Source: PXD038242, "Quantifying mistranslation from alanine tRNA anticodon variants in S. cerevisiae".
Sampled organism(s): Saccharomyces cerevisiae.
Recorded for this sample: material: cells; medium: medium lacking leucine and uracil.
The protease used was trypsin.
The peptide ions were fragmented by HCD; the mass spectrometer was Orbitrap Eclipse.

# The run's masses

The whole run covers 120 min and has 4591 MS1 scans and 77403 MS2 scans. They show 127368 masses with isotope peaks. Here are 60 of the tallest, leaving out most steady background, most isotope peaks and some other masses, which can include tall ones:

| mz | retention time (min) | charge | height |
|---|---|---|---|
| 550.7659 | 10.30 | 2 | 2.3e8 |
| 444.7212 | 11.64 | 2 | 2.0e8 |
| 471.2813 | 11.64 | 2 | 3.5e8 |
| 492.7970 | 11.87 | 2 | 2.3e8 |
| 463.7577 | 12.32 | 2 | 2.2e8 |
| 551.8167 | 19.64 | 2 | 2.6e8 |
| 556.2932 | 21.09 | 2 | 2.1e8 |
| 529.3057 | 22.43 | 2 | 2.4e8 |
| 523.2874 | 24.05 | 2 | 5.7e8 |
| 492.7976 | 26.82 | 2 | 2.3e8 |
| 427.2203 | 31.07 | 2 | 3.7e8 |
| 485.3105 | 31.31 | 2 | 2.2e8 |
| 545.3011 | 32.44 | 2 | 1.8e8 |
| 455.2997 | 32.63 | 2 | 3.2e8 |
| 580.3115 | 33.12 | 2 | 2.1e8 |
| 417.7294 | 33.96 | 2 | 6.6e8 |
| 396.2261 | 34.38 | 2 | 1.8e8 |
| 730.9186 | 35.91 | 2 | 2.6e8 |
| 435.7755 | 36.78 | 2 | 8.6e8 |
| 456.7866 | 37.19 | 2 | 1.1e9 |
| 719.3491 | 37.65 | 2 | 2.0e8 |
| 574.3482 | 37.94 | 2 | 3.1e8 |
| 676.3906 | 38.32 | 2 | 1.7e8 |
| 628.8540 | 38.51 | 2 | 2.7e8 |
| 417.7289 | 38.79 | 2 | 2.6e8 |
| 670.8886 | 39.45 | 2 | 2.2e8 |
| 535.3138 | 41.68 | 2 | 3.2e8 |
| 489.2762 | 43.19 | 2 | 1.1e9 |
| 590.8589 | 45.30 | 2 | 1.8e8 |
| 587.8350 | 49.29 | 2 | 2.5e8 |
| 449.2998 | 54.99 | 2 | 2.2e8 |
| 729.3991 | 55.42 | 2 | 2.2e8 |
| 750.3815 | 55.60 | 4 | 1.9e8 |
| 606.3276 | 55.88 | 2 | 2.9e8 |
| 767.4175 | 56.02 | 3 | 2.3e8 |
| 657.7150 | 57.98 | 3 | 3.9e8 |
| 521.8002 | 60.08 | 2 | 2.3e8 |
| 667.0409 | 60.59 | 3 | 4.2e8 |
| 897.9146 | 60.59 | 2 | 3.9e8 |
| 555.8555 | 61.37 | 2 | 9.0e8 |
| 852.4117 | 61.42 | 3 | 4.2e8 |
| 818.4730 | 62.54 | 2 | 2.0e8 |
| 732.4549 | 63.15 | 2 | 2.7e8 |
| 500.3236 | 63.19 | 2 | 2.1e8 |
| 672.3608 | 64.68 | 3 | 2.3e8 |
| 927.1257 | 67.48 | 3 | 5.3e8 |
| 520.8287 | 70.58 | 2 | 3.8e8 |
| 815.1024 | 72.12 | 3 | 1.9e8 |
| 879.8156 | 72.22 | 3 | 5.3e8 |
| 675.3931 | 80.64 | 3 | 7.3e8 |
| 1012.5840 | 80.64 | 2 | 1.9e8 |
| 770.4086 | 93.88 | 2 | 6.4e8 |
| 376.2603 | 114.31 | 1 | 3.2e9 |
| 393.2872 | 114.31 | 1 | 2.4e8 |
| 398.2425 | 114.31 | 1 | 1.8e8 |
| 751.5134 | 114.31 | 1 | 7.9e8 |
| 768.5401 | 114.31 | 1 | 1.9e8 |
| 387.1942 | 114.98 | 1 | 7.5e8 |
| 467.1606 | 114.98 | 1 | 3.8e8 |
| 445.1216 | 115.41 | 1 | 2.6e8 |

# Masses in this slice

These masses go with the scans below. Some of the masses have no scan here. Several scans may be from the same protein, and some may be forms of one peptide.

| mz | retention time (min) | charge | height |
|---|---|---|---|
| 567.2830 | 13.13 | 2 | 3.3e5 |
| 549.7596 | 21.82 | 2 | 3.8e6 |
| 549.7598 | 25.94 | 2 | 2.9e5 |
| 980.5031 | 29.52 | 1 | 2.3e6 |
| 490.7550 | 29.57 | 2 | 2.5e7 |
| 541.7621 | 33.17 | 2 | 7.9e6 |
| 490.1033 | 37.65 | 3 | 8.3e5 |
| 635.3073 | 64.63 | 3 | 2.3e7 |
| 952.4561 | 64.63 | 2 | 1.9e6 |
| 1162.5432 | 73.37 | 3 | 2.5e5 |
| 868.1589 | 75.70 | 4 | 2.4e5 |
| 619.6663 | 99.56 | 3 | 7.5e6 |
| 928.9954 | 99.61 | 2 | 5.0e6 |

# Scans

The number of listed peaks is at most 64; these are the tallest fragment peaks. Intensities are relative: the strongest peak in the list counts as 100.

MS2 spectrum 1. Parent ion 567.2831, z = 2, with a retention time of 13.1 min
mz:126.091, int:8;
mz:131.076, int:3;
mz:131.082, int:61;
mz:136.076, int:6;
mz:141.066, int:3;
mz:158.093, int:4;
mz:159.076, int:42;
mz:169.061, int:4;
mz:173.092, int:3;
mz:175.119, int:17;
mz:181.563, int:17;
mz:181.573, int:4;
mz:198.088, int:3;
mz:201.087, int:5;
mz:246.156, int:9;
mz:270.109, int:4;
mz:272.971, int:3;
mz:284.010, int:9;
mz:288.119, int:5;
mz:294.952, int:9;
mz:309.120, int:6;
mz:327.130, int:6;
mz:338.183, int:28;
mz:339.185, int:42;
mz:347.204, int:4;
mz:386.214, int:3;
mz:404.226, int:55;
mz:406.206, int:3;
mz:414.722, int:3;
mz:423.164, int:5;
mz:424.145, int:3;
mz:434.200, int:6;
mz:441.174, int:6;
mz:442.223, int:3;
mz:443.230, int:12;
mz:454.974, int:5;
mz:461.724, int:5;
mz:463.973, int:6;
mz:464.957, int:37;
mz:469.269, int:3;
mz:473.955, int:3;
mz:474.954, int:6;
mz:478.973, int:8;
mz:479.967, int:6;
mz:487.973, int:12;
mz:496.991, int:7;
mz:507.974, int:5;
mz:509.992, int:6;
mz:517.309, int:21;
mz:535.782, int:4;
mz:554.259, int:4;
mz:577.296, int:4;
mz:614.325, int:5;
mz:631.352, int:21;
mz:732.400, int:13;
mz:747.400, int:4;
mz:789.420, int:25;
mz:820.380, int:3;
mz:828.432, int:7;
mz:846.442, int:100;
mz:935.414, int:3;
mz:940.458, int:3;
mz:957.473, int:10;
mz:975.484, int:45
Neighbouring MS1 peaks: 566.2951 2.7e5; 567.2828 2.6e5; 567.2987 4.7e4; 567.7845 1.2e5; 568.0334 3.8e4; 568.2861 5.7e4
Best match: SAEGGTNIGTAR
Estimated confidence: secure, 99%
From: ATP-dependent 6-phosphofructokinase subunit beta (PFK2, P16862)
Ions assigned: 131.082 a2+; 141.066 b2-H2O+; 158.093 y1-NH3+; 159.076 b2+; 173.092 TA internal; 175.119 y1+; 201.087 AE internal; 246.156 y2+; 270.109 b3-H2O+; 288.119 b3+; 327.130 b4-H2O+; 347.204 y3+; 386.214 y4-H2O+; 404.226 y4+; 414.722 y9-H2O++; 517.309 y5+; 614.325 y6-NH3+; 631.352 y6+; 732.400 y7+; 789.420 y8+; 828.432 y9-H2O+; 846.442 y9+; 957.473 y10-H2O+; 975.484 y10+

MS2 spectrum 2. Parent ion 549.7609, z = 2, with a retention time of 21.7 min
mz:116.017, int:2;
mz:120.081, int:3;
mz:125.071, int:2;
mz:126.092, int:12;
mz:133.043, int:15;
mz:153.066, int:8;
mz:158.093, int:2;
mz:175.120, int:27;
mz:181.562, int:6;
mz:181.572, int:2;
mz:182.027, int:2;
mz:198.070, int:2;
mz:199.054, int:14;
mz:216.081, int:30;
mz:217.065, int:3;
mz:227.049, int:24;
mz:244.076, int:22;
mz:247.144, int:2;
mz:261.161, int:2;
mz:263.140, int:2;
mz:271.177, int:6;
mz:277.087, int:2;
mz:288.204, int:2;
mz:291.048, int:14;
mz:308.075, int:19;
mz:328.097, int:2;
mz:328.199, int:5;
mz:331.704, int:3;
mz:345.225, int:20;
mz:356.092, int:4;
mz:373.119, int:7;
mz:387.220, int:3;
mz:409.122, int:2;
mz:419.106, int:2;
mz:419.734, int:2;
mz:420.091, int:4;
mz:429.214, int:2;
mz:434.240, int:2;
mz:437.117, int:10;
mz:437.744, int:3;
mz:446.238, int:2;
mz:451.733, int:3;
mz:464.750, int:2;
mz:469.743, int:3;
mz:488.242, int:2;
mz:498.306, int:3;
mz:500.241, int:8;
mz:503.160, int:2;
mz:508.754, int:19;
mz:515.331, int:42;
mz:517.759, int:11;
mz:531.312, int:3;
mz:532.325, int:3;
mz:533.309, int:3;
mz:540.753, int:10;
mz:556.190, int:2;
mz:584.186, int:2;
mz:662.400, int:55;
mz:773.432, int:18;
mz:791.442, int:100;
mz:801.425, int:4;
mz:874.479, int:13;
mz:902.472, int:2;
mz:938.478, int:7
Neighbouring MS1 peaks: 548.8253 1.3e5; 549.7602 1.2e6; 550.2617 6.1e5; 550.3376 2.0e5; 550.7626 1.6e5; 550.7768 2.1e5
Best match: C[Carbamidomethyl]M[Oxidation]EFK[Acetyl]K[Acetyl]R
Estimated confidence: probable, 90%
From: ATP-dependent 6-phosphofructokinase subunit beta (PFK2, P16862)
Ions assigned: 120.081 immonium F; 126.092 immonium K(ac)-NH3; 133.043 a1+; 158.093 y1-NH3+; 175.120 y1+; 244.076 b2-CH4SO+; 277.087 M[Oxidation]E internal; 308.075 b2+; 328.199 y2-NH3+; 331.704 y4++; 345.225 y2+; 373.119 b3-CH4SO+; 387.220 y5-H2O++; 409.122 a3+; 419.106 b3-H2O+; 437.117 b3+; 437.744 y6-CH4SO++; 469.743 y6++; 498.306 y3-NH3+; 515.331 y3+; 517.759 parent-CH4SO++; 540.753 parent-H2O++; 556.190 a4+; 584.186 b4+; 662.400 y4+; 773.432 y5-H2O+; 791.442 y5+; 874.479 y6-CH4SO+; 938.478 y6+

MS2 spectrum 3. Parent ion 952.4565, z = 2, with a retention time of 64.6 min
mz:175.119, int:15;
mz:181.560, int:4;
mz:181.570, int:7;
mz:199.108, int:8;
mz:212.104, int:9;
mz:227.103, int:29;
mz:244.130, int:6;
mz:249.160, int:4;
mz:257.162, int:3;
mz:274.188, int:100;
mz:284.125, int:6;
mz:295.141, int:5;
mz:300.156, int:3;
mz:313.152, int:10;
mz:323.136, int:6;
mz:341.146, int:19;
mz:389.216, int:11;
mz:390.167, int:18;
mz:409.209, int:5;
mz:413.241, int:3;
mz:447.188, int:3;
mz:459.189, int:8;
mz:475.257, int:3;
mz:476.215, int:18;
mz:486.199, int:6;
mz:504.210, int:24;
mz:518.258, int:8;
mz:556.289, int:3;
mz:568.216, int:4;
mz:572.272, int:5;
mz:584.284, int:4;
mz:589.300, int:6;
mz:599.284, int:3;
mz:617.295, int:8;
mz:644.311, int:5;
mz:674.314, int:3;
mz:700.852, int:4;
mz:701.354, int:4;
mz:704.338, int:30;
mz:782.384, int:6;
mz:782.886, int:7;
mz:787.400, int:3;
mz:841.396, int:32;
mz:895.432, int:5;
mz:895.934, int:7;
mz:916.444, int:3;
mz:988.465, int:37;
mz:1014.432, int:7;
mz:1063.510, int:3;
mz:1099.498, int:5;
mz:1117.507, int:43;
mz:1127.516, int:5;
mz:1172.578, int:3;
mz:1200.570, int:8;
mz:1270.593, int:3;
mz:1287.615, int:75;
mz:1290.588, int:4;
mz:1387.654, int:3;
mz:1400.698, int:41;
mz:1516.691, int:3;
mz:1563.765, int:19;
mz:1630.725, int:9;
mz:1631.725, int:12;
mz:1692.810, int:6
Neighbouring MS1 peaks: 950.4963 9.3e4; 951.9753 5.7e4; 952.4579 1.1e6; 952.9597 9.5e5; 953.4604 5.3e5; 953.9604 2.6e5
Best match: GGPEYIK[Acetyl]EFHWEDVR
Estimated confidence: secure, 99%
From: ATP-dependent 6-phosphofructokinase subunit beta (PFK2, P16862)
Ions assigned: 175.119 y1+; 199.108 PE-CO internal; 212.104 b3+; 227.103 PE internal; 257.162 y2-NH3+; 274.188 y2+; 284.125 GPE internal; 300.156 K[Acetyl]E internal; 313.152 a4+; 323.136 b4-H2O+; 341.146 b4+; 389.216 y3+; 390.167 PEY internal; 413.241 IK[Acetyl]E internal; 447.188 GPEY internal; 476.215 a5+; 486.199 b5-H2O+; 504.210 b5+; 518.258 y4+; 568.216 HWED internal; 584.284 K[Acetyl]EFH internal; 589.300 a6+; 599.284 b6-H2O+; 617.295 b6+; 644.311 y9++; 700.852 y10++; 701.354 y10++ M+1; 704.338 y5+; 782.384 y11++; 782.886 y11++ M+1; 787.400 b7+; 841.396 y6+; 895.432 y13++; 895.934 y13++ M+1; 916.444 b8+; 988.465 y7+; 1063.510 b9+; 1099.498 y8-H2O+; 1117.507 y8+; 1172.578 a10+; 1200.570 b10+; 1270.593 y9-NH3+; 1287.615 y9+; 1400.698 y10+; 1563.765 y11+; 1630.725 b13+; 1631.725 b13+ M+1; 1692.810 y12+

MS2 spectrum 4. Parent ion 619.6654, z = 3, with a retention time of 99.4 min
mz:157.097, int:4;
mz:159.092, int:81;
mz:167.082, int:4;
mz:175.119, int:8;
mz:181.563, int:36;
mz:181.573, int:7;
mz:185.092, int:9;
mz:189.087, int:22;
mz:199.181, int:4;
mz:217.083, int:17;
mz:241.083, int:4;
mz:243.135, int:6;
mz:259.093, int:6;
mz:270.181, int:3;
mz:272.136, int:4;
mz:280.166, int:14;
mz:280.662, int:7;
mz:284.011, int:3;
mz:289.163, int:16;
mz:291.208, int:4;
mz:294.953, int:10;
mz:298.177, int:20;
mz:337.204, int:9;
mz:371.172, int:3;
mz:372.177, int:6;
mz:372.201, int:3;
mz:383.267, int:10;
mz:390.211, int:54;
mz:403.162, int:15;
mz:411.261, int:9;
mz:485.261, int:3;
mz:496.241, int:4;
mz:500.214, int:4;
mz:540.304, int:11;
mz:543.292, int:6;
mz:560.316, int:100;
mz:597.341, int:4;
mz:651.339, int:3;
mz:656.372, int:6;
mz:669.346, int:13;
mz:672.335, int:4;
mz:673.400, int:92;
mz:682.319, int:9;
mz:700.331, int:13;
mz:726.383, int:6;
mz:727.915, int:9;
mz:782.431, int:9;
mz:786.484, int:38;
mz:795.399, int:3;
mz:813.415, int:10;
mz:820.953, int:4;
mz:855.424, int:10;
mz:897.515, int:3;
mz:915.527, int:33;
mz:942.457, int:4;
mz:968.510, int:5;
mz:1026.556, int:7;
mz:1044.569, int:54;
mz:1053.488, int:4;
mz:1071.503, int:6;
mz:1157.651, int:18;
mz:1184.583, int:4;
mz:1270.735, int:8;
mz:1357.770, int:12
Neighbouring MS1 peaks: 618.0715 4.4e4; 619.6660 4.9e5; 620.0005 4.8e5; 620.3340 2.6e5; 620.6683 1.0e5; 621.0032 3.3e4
Best match: SEWPSLIEELLK[Acetyl]TNR
Estimated confidence: secure, 99%
From: ATP-dependent 6-phosphofructokinase subunit beta (PFK2, P16862)
Ions assigned: 157.097 PS-CO internal; 159.092 immonium W; 167.082 PS-H2O internal; 175.119 y1+; 185.092 PS internal; 189.087 a2+; 217.083 b2+; 241.083 EE-H2O internal; 243.135 IE internal; 259.093 EE internal; 272.136 y2-NH3+; 280.166 PSL-H2O internal; 280.662 y4++; 289.163 y2+; 298.177 PSL internal; 337.204 y5++; 371.172 WPS internal; 372.177 IEE internal; 372.201 y3-H2O+; 390.211 y3+; 403.162 b3+; 411.261 PSLI internal; 485.261 LIEE internal; 500.214 b4+; 540.304 PSLIE internal; 543.292 y4-NH3+; 560.316 y4+; 656.372 y5-NH3+; 669.346 PSLIEE internal; 672.335 a6+; 673.400 y5+; 682.319 b6-H2O+; 700.331 b6+; 727.915 y12++; 786.484 y6+; 795.399 b7-H2O+; 813.415 b7+; 820.953 y13++; 897.515 y7-H2O+; 915.527 y7+; 942.457 b8+; 1026.556 y8-H2O+; 1044.569 y8+; 1053.488 b9-H2O+; 1071.503 b9+; 1157.651 y9+; 1184.583 b10+; 1270.735 y10+; 1357.770 y11+

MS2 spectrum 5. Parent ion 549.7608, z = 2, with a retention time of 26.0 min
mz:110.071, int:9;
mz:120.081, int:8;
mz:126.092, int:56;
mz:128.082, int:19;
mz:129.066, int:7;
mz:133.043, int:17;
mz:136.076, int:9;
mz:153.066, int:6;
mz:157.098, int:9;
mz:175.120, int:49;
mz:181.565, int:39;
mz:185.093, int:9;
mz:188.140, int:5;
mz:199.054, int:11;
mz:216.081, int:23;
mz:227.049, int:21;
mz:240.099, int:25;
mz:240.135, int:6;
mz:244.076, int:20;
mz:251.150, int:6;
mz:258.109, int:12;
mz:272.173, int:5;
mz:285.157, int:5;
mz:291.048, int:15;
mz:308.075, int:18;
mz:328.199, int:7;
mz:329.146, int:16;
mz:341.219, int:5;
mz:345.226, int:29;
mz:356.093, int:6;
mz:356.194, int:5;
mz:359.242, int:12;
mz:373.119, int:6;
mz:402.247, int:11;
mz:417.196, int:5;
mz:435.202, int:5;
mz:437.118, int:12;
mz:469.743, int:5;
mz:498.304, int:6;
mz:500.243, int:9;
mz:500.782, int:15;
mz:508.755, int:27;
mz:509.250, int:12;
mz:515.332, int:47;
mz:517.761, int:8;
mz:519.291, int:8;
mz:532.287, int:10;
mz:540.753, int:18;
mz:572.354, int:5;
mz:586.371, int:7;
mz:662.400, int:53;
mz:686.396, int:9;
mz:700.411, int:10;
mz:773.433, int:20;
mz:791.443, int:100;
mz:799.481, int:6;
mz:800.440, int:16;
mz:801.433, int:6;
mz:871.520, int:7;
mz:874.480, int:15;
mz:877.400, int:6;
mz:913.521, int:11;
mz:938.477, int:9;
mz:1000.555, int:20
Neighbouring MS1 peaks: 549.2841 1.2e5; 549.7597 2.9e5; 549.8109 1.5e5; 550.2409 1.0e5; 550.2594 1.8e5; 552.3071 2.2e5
Same precursor as scan 2, but 4 min later. Recurring here: that scan's b3+, y1+, y2+, y3+, y4+, y5+, y6+ and y6++.
Best match: C[Carbamidomethyl]M[Oxidation]EFK[Acetyl]K[Acetyl]R
Estimated confidence: probable, 90%
From: ATP-dependent 6-phosphofructokinase subunit beta (PFK2, P16862)
Ions assigned: 120.081 immonium F; 126.092 immonium K(ac)-NH3; 133.043 a1+; 175.120 y1+; 244.076 b2-CH4SO+; 308.075 b2+; 328.199 y2-NH3+; 341.219 K[Acetyl]K[Acetyl] internal; 345.226 y2+; 373.119 b3-CH4SO+; 437.118 b3+; 469.743 y6++; 498.304 y3-NH3+; 515.332 y3+; 517.761 parent-CH4SO++; 540.753 parent-H2O++; 662.400 y4+; 773.433 y5-H2O+; 791.443 y5+; 874.480 y6-CH4SO+; 938.477 y6+

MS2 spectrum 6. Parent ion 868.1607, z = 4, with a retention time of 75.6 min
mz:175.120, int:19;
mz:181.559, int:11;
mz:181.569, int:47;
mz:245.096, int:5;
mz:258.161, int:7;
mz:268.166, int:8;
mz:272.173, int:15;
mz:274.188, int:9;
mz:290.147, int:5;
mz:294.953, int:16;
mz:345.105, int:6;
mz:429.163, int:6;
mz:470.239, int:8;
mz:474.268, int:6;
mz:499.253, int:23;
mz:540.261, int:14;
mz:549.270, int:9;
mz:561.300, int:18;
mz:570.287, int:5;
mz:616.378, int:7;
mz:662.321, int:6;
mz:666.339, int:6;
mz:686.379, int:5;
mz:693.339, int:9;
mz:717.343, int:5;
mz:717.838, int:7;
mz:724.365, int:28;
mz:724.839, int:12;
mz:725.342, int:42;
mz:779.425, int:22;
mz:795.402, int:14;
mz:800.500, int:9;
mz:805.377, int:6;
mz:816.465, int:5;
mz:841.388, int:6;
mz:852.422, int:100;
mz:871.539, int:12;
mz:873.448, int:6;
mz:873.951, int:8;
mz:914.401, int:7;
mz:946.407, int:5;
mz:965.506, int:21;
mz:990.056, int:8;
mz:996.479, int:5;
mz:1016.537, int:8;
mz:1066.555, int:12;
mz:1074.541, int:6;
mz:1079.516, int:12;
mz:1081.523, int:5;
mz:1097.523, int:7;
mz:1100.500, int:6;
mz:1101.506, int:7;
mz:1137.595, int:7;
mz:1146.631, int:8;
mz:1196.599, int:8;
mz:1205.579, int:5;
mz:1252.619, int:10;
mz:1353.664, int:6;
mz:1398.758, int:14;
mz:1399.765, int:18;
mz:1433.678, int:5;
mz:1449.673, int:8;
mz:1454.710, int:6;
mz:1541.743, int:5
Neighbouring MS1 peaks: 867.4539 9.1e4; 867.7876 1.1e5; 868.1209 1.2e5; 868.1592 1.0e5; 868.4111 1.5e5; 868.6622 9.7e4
Best match: MK[Acetyl]HLNIC[Carbamidomethyl]GTVGSIDNDMSTTDATIGAYSALDR
Estimated confidence: secure, 98%
From: ATP-dependent 6-phosphofructokinase subunit beta (PFK2, P16862)
Ions assigned: 175.120 y1+; 290.147 y2+; 345.105 DND internal; 474.268 y4+; 540.261 b9-H2O++; 549.270 b9++; 561.300 y5+; 662.321 b12-NH3++; 666.339 b5+; 724.365 y6+; 779.425 b6+; 795.402 y7+; 852.422 y8+; 965.506 y9+; 996.479 b8+; 1066.555 y10+; 1079.516 b9-H2O+; 1097.523 b9+; 1100.500 b20-H2O++; 1137.595 y11+; 1196.599 b10+; 1252.619 y12+; 1353.664 y13+; 1454.710 y14+; 1541.743 y15+

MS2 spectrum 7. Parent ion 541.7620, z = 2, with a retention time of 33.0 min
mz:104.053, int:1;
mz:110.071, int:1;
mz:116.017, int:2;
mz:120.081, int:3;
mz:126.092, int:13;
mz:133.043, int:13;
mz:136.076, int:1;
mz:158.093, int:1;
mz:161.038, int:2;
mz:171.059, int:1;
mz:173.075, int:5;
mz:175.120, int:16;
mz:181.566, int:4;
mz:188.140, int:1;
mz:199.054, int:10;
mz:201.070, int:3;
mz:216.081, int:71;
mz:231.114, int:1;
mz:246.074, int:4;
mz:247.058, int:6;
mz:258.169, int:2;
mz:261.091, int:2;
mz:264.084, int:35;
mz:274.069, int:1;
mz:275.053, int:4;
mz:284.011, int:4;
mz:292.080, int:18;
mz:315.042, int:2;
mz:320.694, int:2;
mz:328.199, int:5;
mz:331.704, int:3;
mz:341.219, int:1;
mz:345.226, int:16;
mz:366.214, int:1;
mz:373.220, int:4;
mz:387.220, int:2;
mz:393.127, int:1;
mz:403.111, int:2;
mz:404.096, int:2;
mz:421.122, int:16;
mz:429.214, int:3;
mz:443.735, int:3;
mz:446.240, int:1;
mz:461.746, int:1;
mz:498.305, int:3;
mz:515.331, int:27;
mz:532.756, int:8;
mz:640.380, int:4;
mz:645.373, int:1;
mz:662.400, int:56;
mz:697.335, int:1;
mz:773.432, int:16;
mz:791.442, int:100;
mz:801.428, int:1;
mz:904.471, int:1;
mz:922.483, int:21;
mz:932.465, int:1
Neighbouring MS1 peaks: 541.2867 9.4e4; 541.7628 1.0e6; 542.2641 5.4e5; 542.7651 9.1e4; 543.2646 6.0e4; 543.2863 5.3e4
Against scan 5, this peptide measures about 16.00 Da lighter. The peaks in common include that scan's y1+, y2+, y3+, y4+ and y5+. Shifted by that mass, divided by the ion's charge: scan 5's b2+ to 292.080, b3+ to 421.122, y6+ to 922.483, y6++ to 461.746.
Best match: C[Carbamidomethyl]MEFK[Acetyl]K[Acetyl]R
Estimated confidence: probable, 90%
From: ATP-dependent 6-phosphofructokinase subunit beta (PFK2, P16862)
Ions assigned: 104.053 immonium M; 120.081 immonium F; 126.092 immonium K(ac)-NH3; 133.043 a1+; 158.093 y1-NH3+; 175.120 y1+; 261.091 ME internal; 264.084 a2+; 274.069 b2-H2O+; 292.080 b2+; 328.199 y2-NH3+; 331.704 y4++; 341.219 K[Acetyl]K[Acetyl] internal; 345.226 y2+; 387.220 y5-H2O++; 393.127 a3+; 403.111 b3-H2O+; 421.122 b3+; 461.746 y6++; 498.305 y3-NH3+; 515.331 y3+; 532.756 parent-H2O++; 645.373 y4-NH3+; 662.400 y4+; 773.432 y5-H2O+; 791.442 y5+; 904.471 y6-H2O+; 922.483 y6+

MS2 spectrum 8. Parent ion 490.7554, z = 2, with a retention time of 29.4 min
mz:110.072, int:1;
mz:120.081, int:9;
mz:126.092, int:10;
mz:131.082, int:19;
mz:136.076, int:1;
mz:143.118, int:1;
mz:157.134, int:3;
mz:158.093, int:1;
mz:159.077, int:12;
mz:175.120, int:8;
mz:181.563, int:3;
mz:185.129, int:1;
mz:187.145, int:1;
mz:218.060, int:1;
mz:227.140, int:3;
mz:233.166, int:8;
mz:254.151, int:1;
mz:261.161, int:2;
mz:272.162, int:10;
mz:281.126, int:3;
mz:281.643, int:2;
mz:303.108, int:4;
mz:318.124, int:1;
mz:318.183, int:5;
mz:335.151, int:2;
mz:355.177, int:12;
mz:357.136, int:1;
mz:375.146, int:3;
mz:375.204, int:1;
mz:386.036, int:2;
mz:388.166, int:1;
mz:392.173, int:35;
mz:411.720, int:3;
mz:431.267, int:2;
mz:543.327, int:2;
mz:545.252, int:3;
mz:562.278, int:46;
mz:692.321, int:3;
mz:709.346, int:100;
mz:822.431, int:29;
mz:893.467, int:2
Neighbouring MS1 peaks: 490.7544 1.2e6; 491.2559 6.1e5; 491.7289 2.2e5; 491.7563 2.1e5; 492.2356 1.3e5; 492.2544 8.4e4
Best match: SAIFK[Acetyl]GC[Carbamidomethyl]R
Estimated confidence: secure, 99%
From: ATP-dependent 6-phosphofructokinase subunit beta (PFK2, P16862)
Ions assigned: 120.081 immonium F; 126.092 immonium K(ac)-NH3; 131.082 a2+; 143.118 immonium K(ac); 157.134 AI-CO internal; 158.093 y1-NH3+; 159.077 b2+; 175.120 y1+; 185.129 AI internal; 218.060 GC[Carbamidomethyl] internal; 233.166 IF-CO internal; 254.151 b3-H2O+; 261.161 IF internal; 272.162 b3+; 281.643 y4++; 318.124 y2-NH3+; 318.183 FK[Acetyl] internal; 335.151 y2+; 355.177 y5++; 375.146 y3-NH3+; 375.204 FK[Acetyl]G internal; 388.166 K[Acetyl]GC[Carbamidomethyl] internal; 392.173 y3+; 411.720 y6++; 431.267 IFK[Acetyl] internal; 545.252 y4-NH3+; 562.278 y4+; 692.321 y5-NH3+; 709.346 y5+; 822.431 y6+; 893.467 y7+

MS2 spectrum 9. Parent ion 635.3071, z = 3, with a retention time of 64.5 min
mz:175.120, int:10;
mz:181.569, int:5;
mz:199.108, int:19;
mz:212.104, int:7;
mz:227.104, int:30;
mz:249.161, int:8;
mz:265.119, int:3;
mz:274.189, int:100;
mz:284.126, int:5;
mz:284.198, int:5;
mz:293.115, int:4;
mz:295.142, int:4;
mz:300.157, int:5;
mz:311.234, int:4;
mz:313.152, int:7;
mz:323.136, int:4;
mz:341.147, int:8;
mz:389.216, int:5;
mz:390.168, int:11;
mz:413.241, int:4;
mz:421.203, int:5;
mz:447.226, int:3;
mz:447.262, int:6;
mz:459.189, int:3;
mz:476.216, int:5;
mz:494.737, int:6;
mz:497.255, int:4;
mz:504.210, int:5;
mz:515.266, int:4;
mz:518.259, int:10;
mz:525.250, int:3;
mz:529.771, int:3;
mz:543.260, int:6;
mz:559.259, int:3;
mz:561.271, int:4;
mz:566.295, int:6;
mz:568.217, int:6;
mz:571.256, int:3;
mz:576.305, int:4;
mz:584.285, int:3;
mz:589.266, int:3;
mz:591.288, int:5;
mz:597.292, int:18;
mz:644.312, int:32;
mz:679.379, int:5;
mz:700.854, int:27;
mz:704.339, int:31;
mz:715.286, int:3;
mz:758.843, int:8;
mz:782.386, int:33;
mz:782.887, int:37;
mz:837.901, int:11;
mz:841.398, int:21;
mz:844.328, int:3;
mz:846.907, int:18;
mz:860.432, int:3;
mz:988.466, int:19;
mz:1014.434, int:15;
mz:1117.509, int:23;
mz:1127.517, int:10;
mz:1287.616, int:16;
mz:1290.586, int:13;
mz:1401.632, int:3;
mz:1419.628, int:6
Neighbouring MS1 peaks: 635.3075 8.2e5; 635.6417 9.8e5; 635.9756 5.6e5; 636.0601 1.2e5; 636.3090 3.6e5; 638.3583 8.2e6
Same neutral mass as scan 3, in a different charge state and at about the same time. Recurring here: that scan's y5+, y6+, y7+, y8+, y9+, y9++, y10++ and y11++.
Best match: GGPEYIK[Acetyl]EFHWEDVR
Estimated confidence: secure, 99%
From: ATP-dependent 6-phosphofructokinase subunit beta (PFK2, P16862)
Ions assigned: 175.120 y1+; 199.108 PE-CO internal; 212.104 b3+; 227.104 PE internal; 265.119 EY-CO internal; 274.189 y2+; 284.126 GPE internal; 284.198 IK[Acetyl] internal; 293.115 EY internal; 300.157 K[Acetyl]E internal; 313.152 a4+; 323.136 b4-H2O+; 341.147 b4+; 389.216 y3+; 390.168 PEY internal; 413.241 IK[Acetyl]E internal; 421.203 y6++; 447.226 K[Acetyl]EF internal; 447.262 YIK[Acetyl] internal; 476.216 a5+; 494.737 y7++; 504.210 b5+; 518.259 y4+; 559.259 y8++; 568.217 HWED internal; 576.305 EYIK[Acetyl] internal; 584.285 K[Acetyl]EFH internal; 597.292 y13+++; 644.312 y9++; 700.854 y10++; 704.339 y5+; 782.386 y11++; 782.887 y11++ M+1; 837.901 y12-H2O++; 841.398 y6+; 846.907 y12++; 988.466 y7+; 1117.509 y8+; 1287.616 y9+

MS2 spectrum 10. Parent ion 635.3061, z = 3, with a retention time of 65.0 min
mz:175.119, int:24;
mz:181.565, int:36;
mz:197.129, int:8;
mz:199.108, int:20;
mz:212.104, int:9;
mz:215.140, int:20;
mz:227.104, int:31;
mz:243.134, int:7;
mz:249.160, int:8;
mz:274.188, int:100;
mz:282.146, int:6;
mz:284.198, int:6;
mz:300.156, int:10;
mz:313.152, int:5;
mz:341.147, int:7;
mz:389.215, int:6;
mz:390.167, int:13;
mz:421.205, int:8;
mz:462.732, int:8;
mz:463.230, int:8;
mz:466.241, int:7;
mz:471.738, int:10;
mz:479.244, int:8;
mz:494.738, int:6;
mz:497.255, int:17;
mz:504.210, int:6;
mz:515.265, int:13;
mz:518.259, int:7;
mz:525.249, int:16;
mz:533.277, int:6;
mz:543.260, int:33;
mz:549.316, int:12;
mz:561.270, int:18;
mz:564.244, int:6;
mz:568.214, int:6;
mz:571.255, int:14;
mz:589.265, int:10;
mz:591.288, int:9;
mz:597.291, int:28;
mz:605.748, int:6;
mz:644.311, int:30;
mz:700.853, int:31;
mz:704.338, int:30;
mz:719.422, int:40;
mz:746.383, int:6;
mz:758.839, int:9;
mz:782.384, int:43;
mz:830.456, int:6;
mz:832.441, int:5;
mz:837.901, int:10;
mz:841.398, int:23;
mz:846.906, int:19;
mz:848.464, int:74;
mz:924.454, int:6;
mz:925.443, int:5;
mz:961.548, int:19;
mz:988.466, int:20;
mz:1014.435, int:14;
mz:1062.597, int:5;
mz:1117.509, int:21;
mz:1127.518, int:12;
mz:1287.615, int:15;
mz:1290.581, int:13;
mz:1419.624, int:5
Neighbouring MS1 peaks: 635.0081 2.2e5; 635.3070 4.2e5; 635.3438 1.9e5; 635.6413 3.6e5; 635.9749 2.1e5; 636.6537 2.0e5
Same neutral mass as scan 3, in a different charge state and at about the same time. The peaks in common include that scan's y5+, y6+, y7+, y8+, y9+, y9++, y10++ and y11++.
Best match: GGPEYIK[Acetyl]EFHWEDVR
Estimated confidence: secure, 99%
From: ATP-dependent 6-phosphofructokinase subunit beta (PFK2, P16862)
Ions assigned: 175.119 y1+; 212.104 b3+; 274.188 y2+; 313.152 a4+; 341.147 b4+; 389.215 y3+; 390.167 PEY internal; 421.205 y6++; 494.738 y7++; 504.210 b5+; 518.259 y4+; 568.214 HWED internal; 597.291 y13+++; 644.311 y9++; 700.853 y10++; 704.338 y5+; 782.384 y11++; 837.901 y12-H2O++; 841.398 y6+; 846.906 y12++; 988.466 y7+; 1117.509 y8+; 1287.615 y9+

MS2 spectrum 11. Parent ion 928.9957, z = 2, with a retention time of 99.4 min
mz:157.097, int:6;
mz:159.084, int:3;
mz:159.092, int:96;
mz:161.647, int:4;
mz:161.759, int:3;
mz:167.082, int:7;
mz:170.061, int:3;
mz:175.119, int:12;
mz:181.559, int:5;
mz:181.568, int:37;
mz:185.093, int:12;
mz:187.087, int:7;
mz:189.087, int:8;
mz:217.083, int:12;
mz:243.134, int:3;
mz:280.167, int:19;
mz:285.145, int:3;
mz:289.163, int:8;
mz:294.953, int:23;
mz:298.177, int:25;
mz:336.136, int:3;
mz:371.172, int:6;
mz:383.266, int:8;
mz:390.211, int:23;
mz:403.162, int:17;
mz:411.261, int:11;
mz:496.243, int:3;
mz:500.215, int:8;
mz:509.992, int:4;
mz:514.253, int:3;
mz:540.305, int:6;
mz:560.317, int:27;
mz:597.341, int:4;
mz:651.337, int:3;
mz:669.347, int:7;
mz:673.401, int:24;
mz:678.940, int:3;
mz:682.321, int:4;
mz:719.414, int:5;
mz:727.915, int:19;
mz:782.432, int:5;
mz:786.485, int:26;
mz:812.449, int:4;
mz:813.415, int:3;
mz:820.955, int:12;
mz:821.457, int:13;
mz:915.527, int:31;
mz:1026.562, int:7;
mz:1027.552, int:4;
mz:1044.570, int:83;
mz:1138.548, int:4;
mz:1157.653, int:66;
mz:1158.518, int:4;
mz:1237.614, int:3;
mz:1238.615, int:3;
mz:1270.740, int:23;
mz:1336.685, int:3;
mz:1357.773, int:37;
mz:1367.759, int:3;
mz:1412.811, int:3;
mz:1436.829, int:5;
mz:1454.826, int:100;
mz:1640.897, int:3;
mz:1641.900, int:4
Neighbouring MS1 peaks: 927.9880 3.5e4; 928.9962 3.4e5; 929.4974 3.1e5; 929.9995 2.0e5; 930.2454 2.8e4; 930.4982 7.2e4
Same neutral mass as scan 4, at another charge and at about the same time. Recurring here: that scan's y6+, y7+, y8+, y9+, y10+, y11+, y12++ and y13++.
Best match: SEWPSLIEELLK[Acetyl]TNR
Estimated confidence: secure, 99%
From: ATP-dependent 6-phosphofructokinase subunit beta (PFK2, P16862)
Ions assigned: 157.097 PS-CO internal; 159.092 immonium W; 167.082 PS-H2O internal; 175.119 y1+; 185.093 PS internal; 189.087 a2+; 217.083 b2+; 243.134 IE internal; 280.167 PSL-H2O internal; 289.163 y2+; 298.177 PSL internal; 371.172 WPS internal; 390.211 y3+; 403.162 b3+; 411.261 PSLI internal; 500.215 b4+; 540.305 PSLIE internal; 560.317 y4+; 669.347 PSLIEE internal; 673.401 y5+; 682.321 b6-H2O+; 727.915 y12++; 786.485 y6+; 812.449 y13-NH3++; 813.415 b7+; 820.955 y13++; 821.457 y13++ M+1; 915.527 y7+; 1026.562 y8-H2O+; 1027.552 y8-NH3+; 1044.570 y8+; 1157.653 y9+; 1270.740 y10+; 1357.773 y11+; 1454.826 y12+; 1640.897 y13+; 1641.900 y13+ M+1

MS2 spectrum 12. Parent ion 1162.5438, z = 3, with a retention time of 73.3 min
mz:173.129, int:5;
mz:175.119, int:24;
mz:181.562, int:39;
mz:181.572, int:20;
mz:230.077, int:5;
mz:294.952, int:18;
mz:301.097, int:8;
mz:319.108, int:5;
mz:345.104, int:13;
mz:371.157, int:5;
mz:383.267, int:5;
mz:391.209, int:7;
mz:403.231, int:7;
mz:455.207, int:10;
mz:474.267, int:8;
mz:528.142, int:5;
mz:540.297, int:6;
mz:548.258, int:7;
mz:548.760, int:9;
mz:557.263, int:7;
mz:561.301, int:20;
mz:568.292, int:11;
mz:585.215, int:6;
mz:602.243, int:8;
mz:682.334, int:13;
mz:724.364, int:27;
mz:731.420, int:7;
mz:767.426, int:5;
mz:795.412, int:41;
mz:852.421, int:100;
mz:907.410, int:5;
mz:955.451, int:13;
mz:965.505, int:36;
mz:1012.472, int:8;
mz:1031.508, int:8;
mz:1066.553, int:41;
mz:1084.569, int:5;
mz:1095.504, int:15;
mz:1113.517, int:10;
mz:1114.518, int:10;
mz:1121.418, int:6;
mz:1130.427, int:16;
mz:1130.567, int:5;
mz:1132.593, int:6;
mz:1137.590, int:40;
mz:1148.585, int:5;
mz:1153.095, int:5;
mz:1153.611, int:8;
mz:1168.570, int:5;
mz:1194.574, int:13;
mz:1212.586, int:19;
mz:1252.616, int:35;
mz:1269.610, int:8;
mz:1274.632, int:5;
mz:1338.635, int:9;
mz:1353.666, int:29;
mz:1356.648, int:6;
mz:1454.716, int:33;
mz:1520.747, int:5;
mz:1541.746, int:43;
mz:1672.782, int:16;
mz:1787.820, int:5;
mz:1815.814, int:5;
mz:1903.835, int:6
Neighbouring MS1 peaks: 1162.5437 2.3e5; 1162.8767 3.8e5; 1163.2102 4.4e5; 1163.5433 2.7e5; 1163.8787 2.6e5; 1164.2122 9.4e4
Relative to scan 6, this peptide measures about 16.00 Da heavier. Recurring here: scan 6's y8+, y9+, y10+, y11+, y12+, y13+, y14+ and y15+. Shifted by that mass, divided by the ion's charge: that scan's b5+ to 682.334, b6+ to 795.412, b8+ to 1012.472, b9+ to 1113.517, b9++ to 557.263.
Best match: M[Oxidation]K[Acetyl]HLNIC[Carbamidomethyl]GTVGSIDNDMSTTDATIGAYSALDR
Estimated confidence: secure, 99%
From: ATP-dependent 6-phosphofructokinase subunit beta (PFK2, P16862)
Ions assigned: 175.119 y1+; 230.077 DN internal; 301.097 C[Carbamidomethyl]GT-H2O internal; 319.108 C[Carbamidomethyl]GT internal; 345.104 DND internal; 391.209 b3-CH4SO+; 403.231 y3+; 455.207 b3+; 474.267 y4+; 540.297 a4+; 548.258 b9-H2O++; 548.760 b9-H2O++ M+1; 557.263 b9++; 561.301 y5+; 568.292 b4+; 682.334 b5+; 724.364 y6+; 731.420 b6-CH4SO+; 767.426 a6+; 795.412 b6+; 852.421 y8+; 907.410 b16++; 955.451 b7+; 965.505 y9+; 1012.472 b8+; 1066.553 y10+; 1095.504 b9-H2O+; 1113.517 b9+; 1114.518 b9+ M+1; 1137.590 y11+; 1148.585 b10-CH4SO+; 1194.574 b10-H2O+; 1212.586 b10+; 1252.616 y12+; 1269.610 b11+; 1338.635 b12-H2O+; 1353.666 y13+; 1356.648 b12+; 1454.716 y14+; 1520.747 b14-CH4SO+; 1541.746 y15+; 1672.782 y16+; 1787.820 y17+

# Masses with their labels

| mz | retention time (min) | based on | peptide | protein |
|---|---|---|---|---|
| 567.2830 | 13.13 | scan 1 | SAEGGTNIGTAR | PFK2 |
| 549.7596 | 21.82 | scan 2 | C[Carbamidomethyl]M[Oxidation]EFK[Acetyl]K[Acetyl]R | PFK2 |
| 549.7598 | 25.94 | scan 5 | C[Carbamidomethyl]M[Oxidation]EFK[Acetyl]K[Acetyl]R | PFK2 |
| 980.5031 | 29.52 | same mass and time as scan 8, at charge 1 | SAIFK[Acetyl]GC[Carbamidomethyl]R | PFK2 |
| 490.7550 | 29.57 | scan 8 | SAIFK[Acetyl]GC[Carbamidomethyl]R | PFK2 |
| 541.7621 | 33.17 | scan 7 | C[Carbamidomethyl]MEFK[Acetyl]K[Acetyl]R | PFK2 |
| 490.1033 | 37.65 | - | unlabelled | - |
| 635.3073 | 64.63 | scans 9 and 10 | GGPEYIK[Acetyl]EFHWEDVR | PFK2 |
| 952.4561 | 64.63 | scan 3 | GGPEYIK[Acetyl]EFHWEDVR | PFK2 |
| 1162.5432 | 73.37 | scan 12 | M[Oxidation]K[Acetyl]HLNIC[Carbamidomethyl]GTVGSIDNDMSTTDATIGAYSALDR | PFK2 |
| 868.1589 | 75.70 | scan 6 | MK[Acetyl]HLNIC[Carbamidomethyl]GTVGSIDNDMSTTDATIGAYSALDR | PFK2 |
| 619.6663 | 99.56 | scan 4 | SEWPSLIEELLK[Acetyl]TNR | PFK2 |
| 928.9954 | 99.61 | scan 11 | SEWPSLIEELLK[Acetyl]TNR | PFK2 |

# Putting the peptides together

- Scans 1, 2, 3, 4, 5, 6, 7, 8, 9, 10, 11 and 12: 6 peptides of ATP-dependent 6-phosphofructokinase subunit beta (PFK2, P16862). These scans cover residues 221-228, 242-256, 259-277, 312-326 and 335-366 of its 959 residues.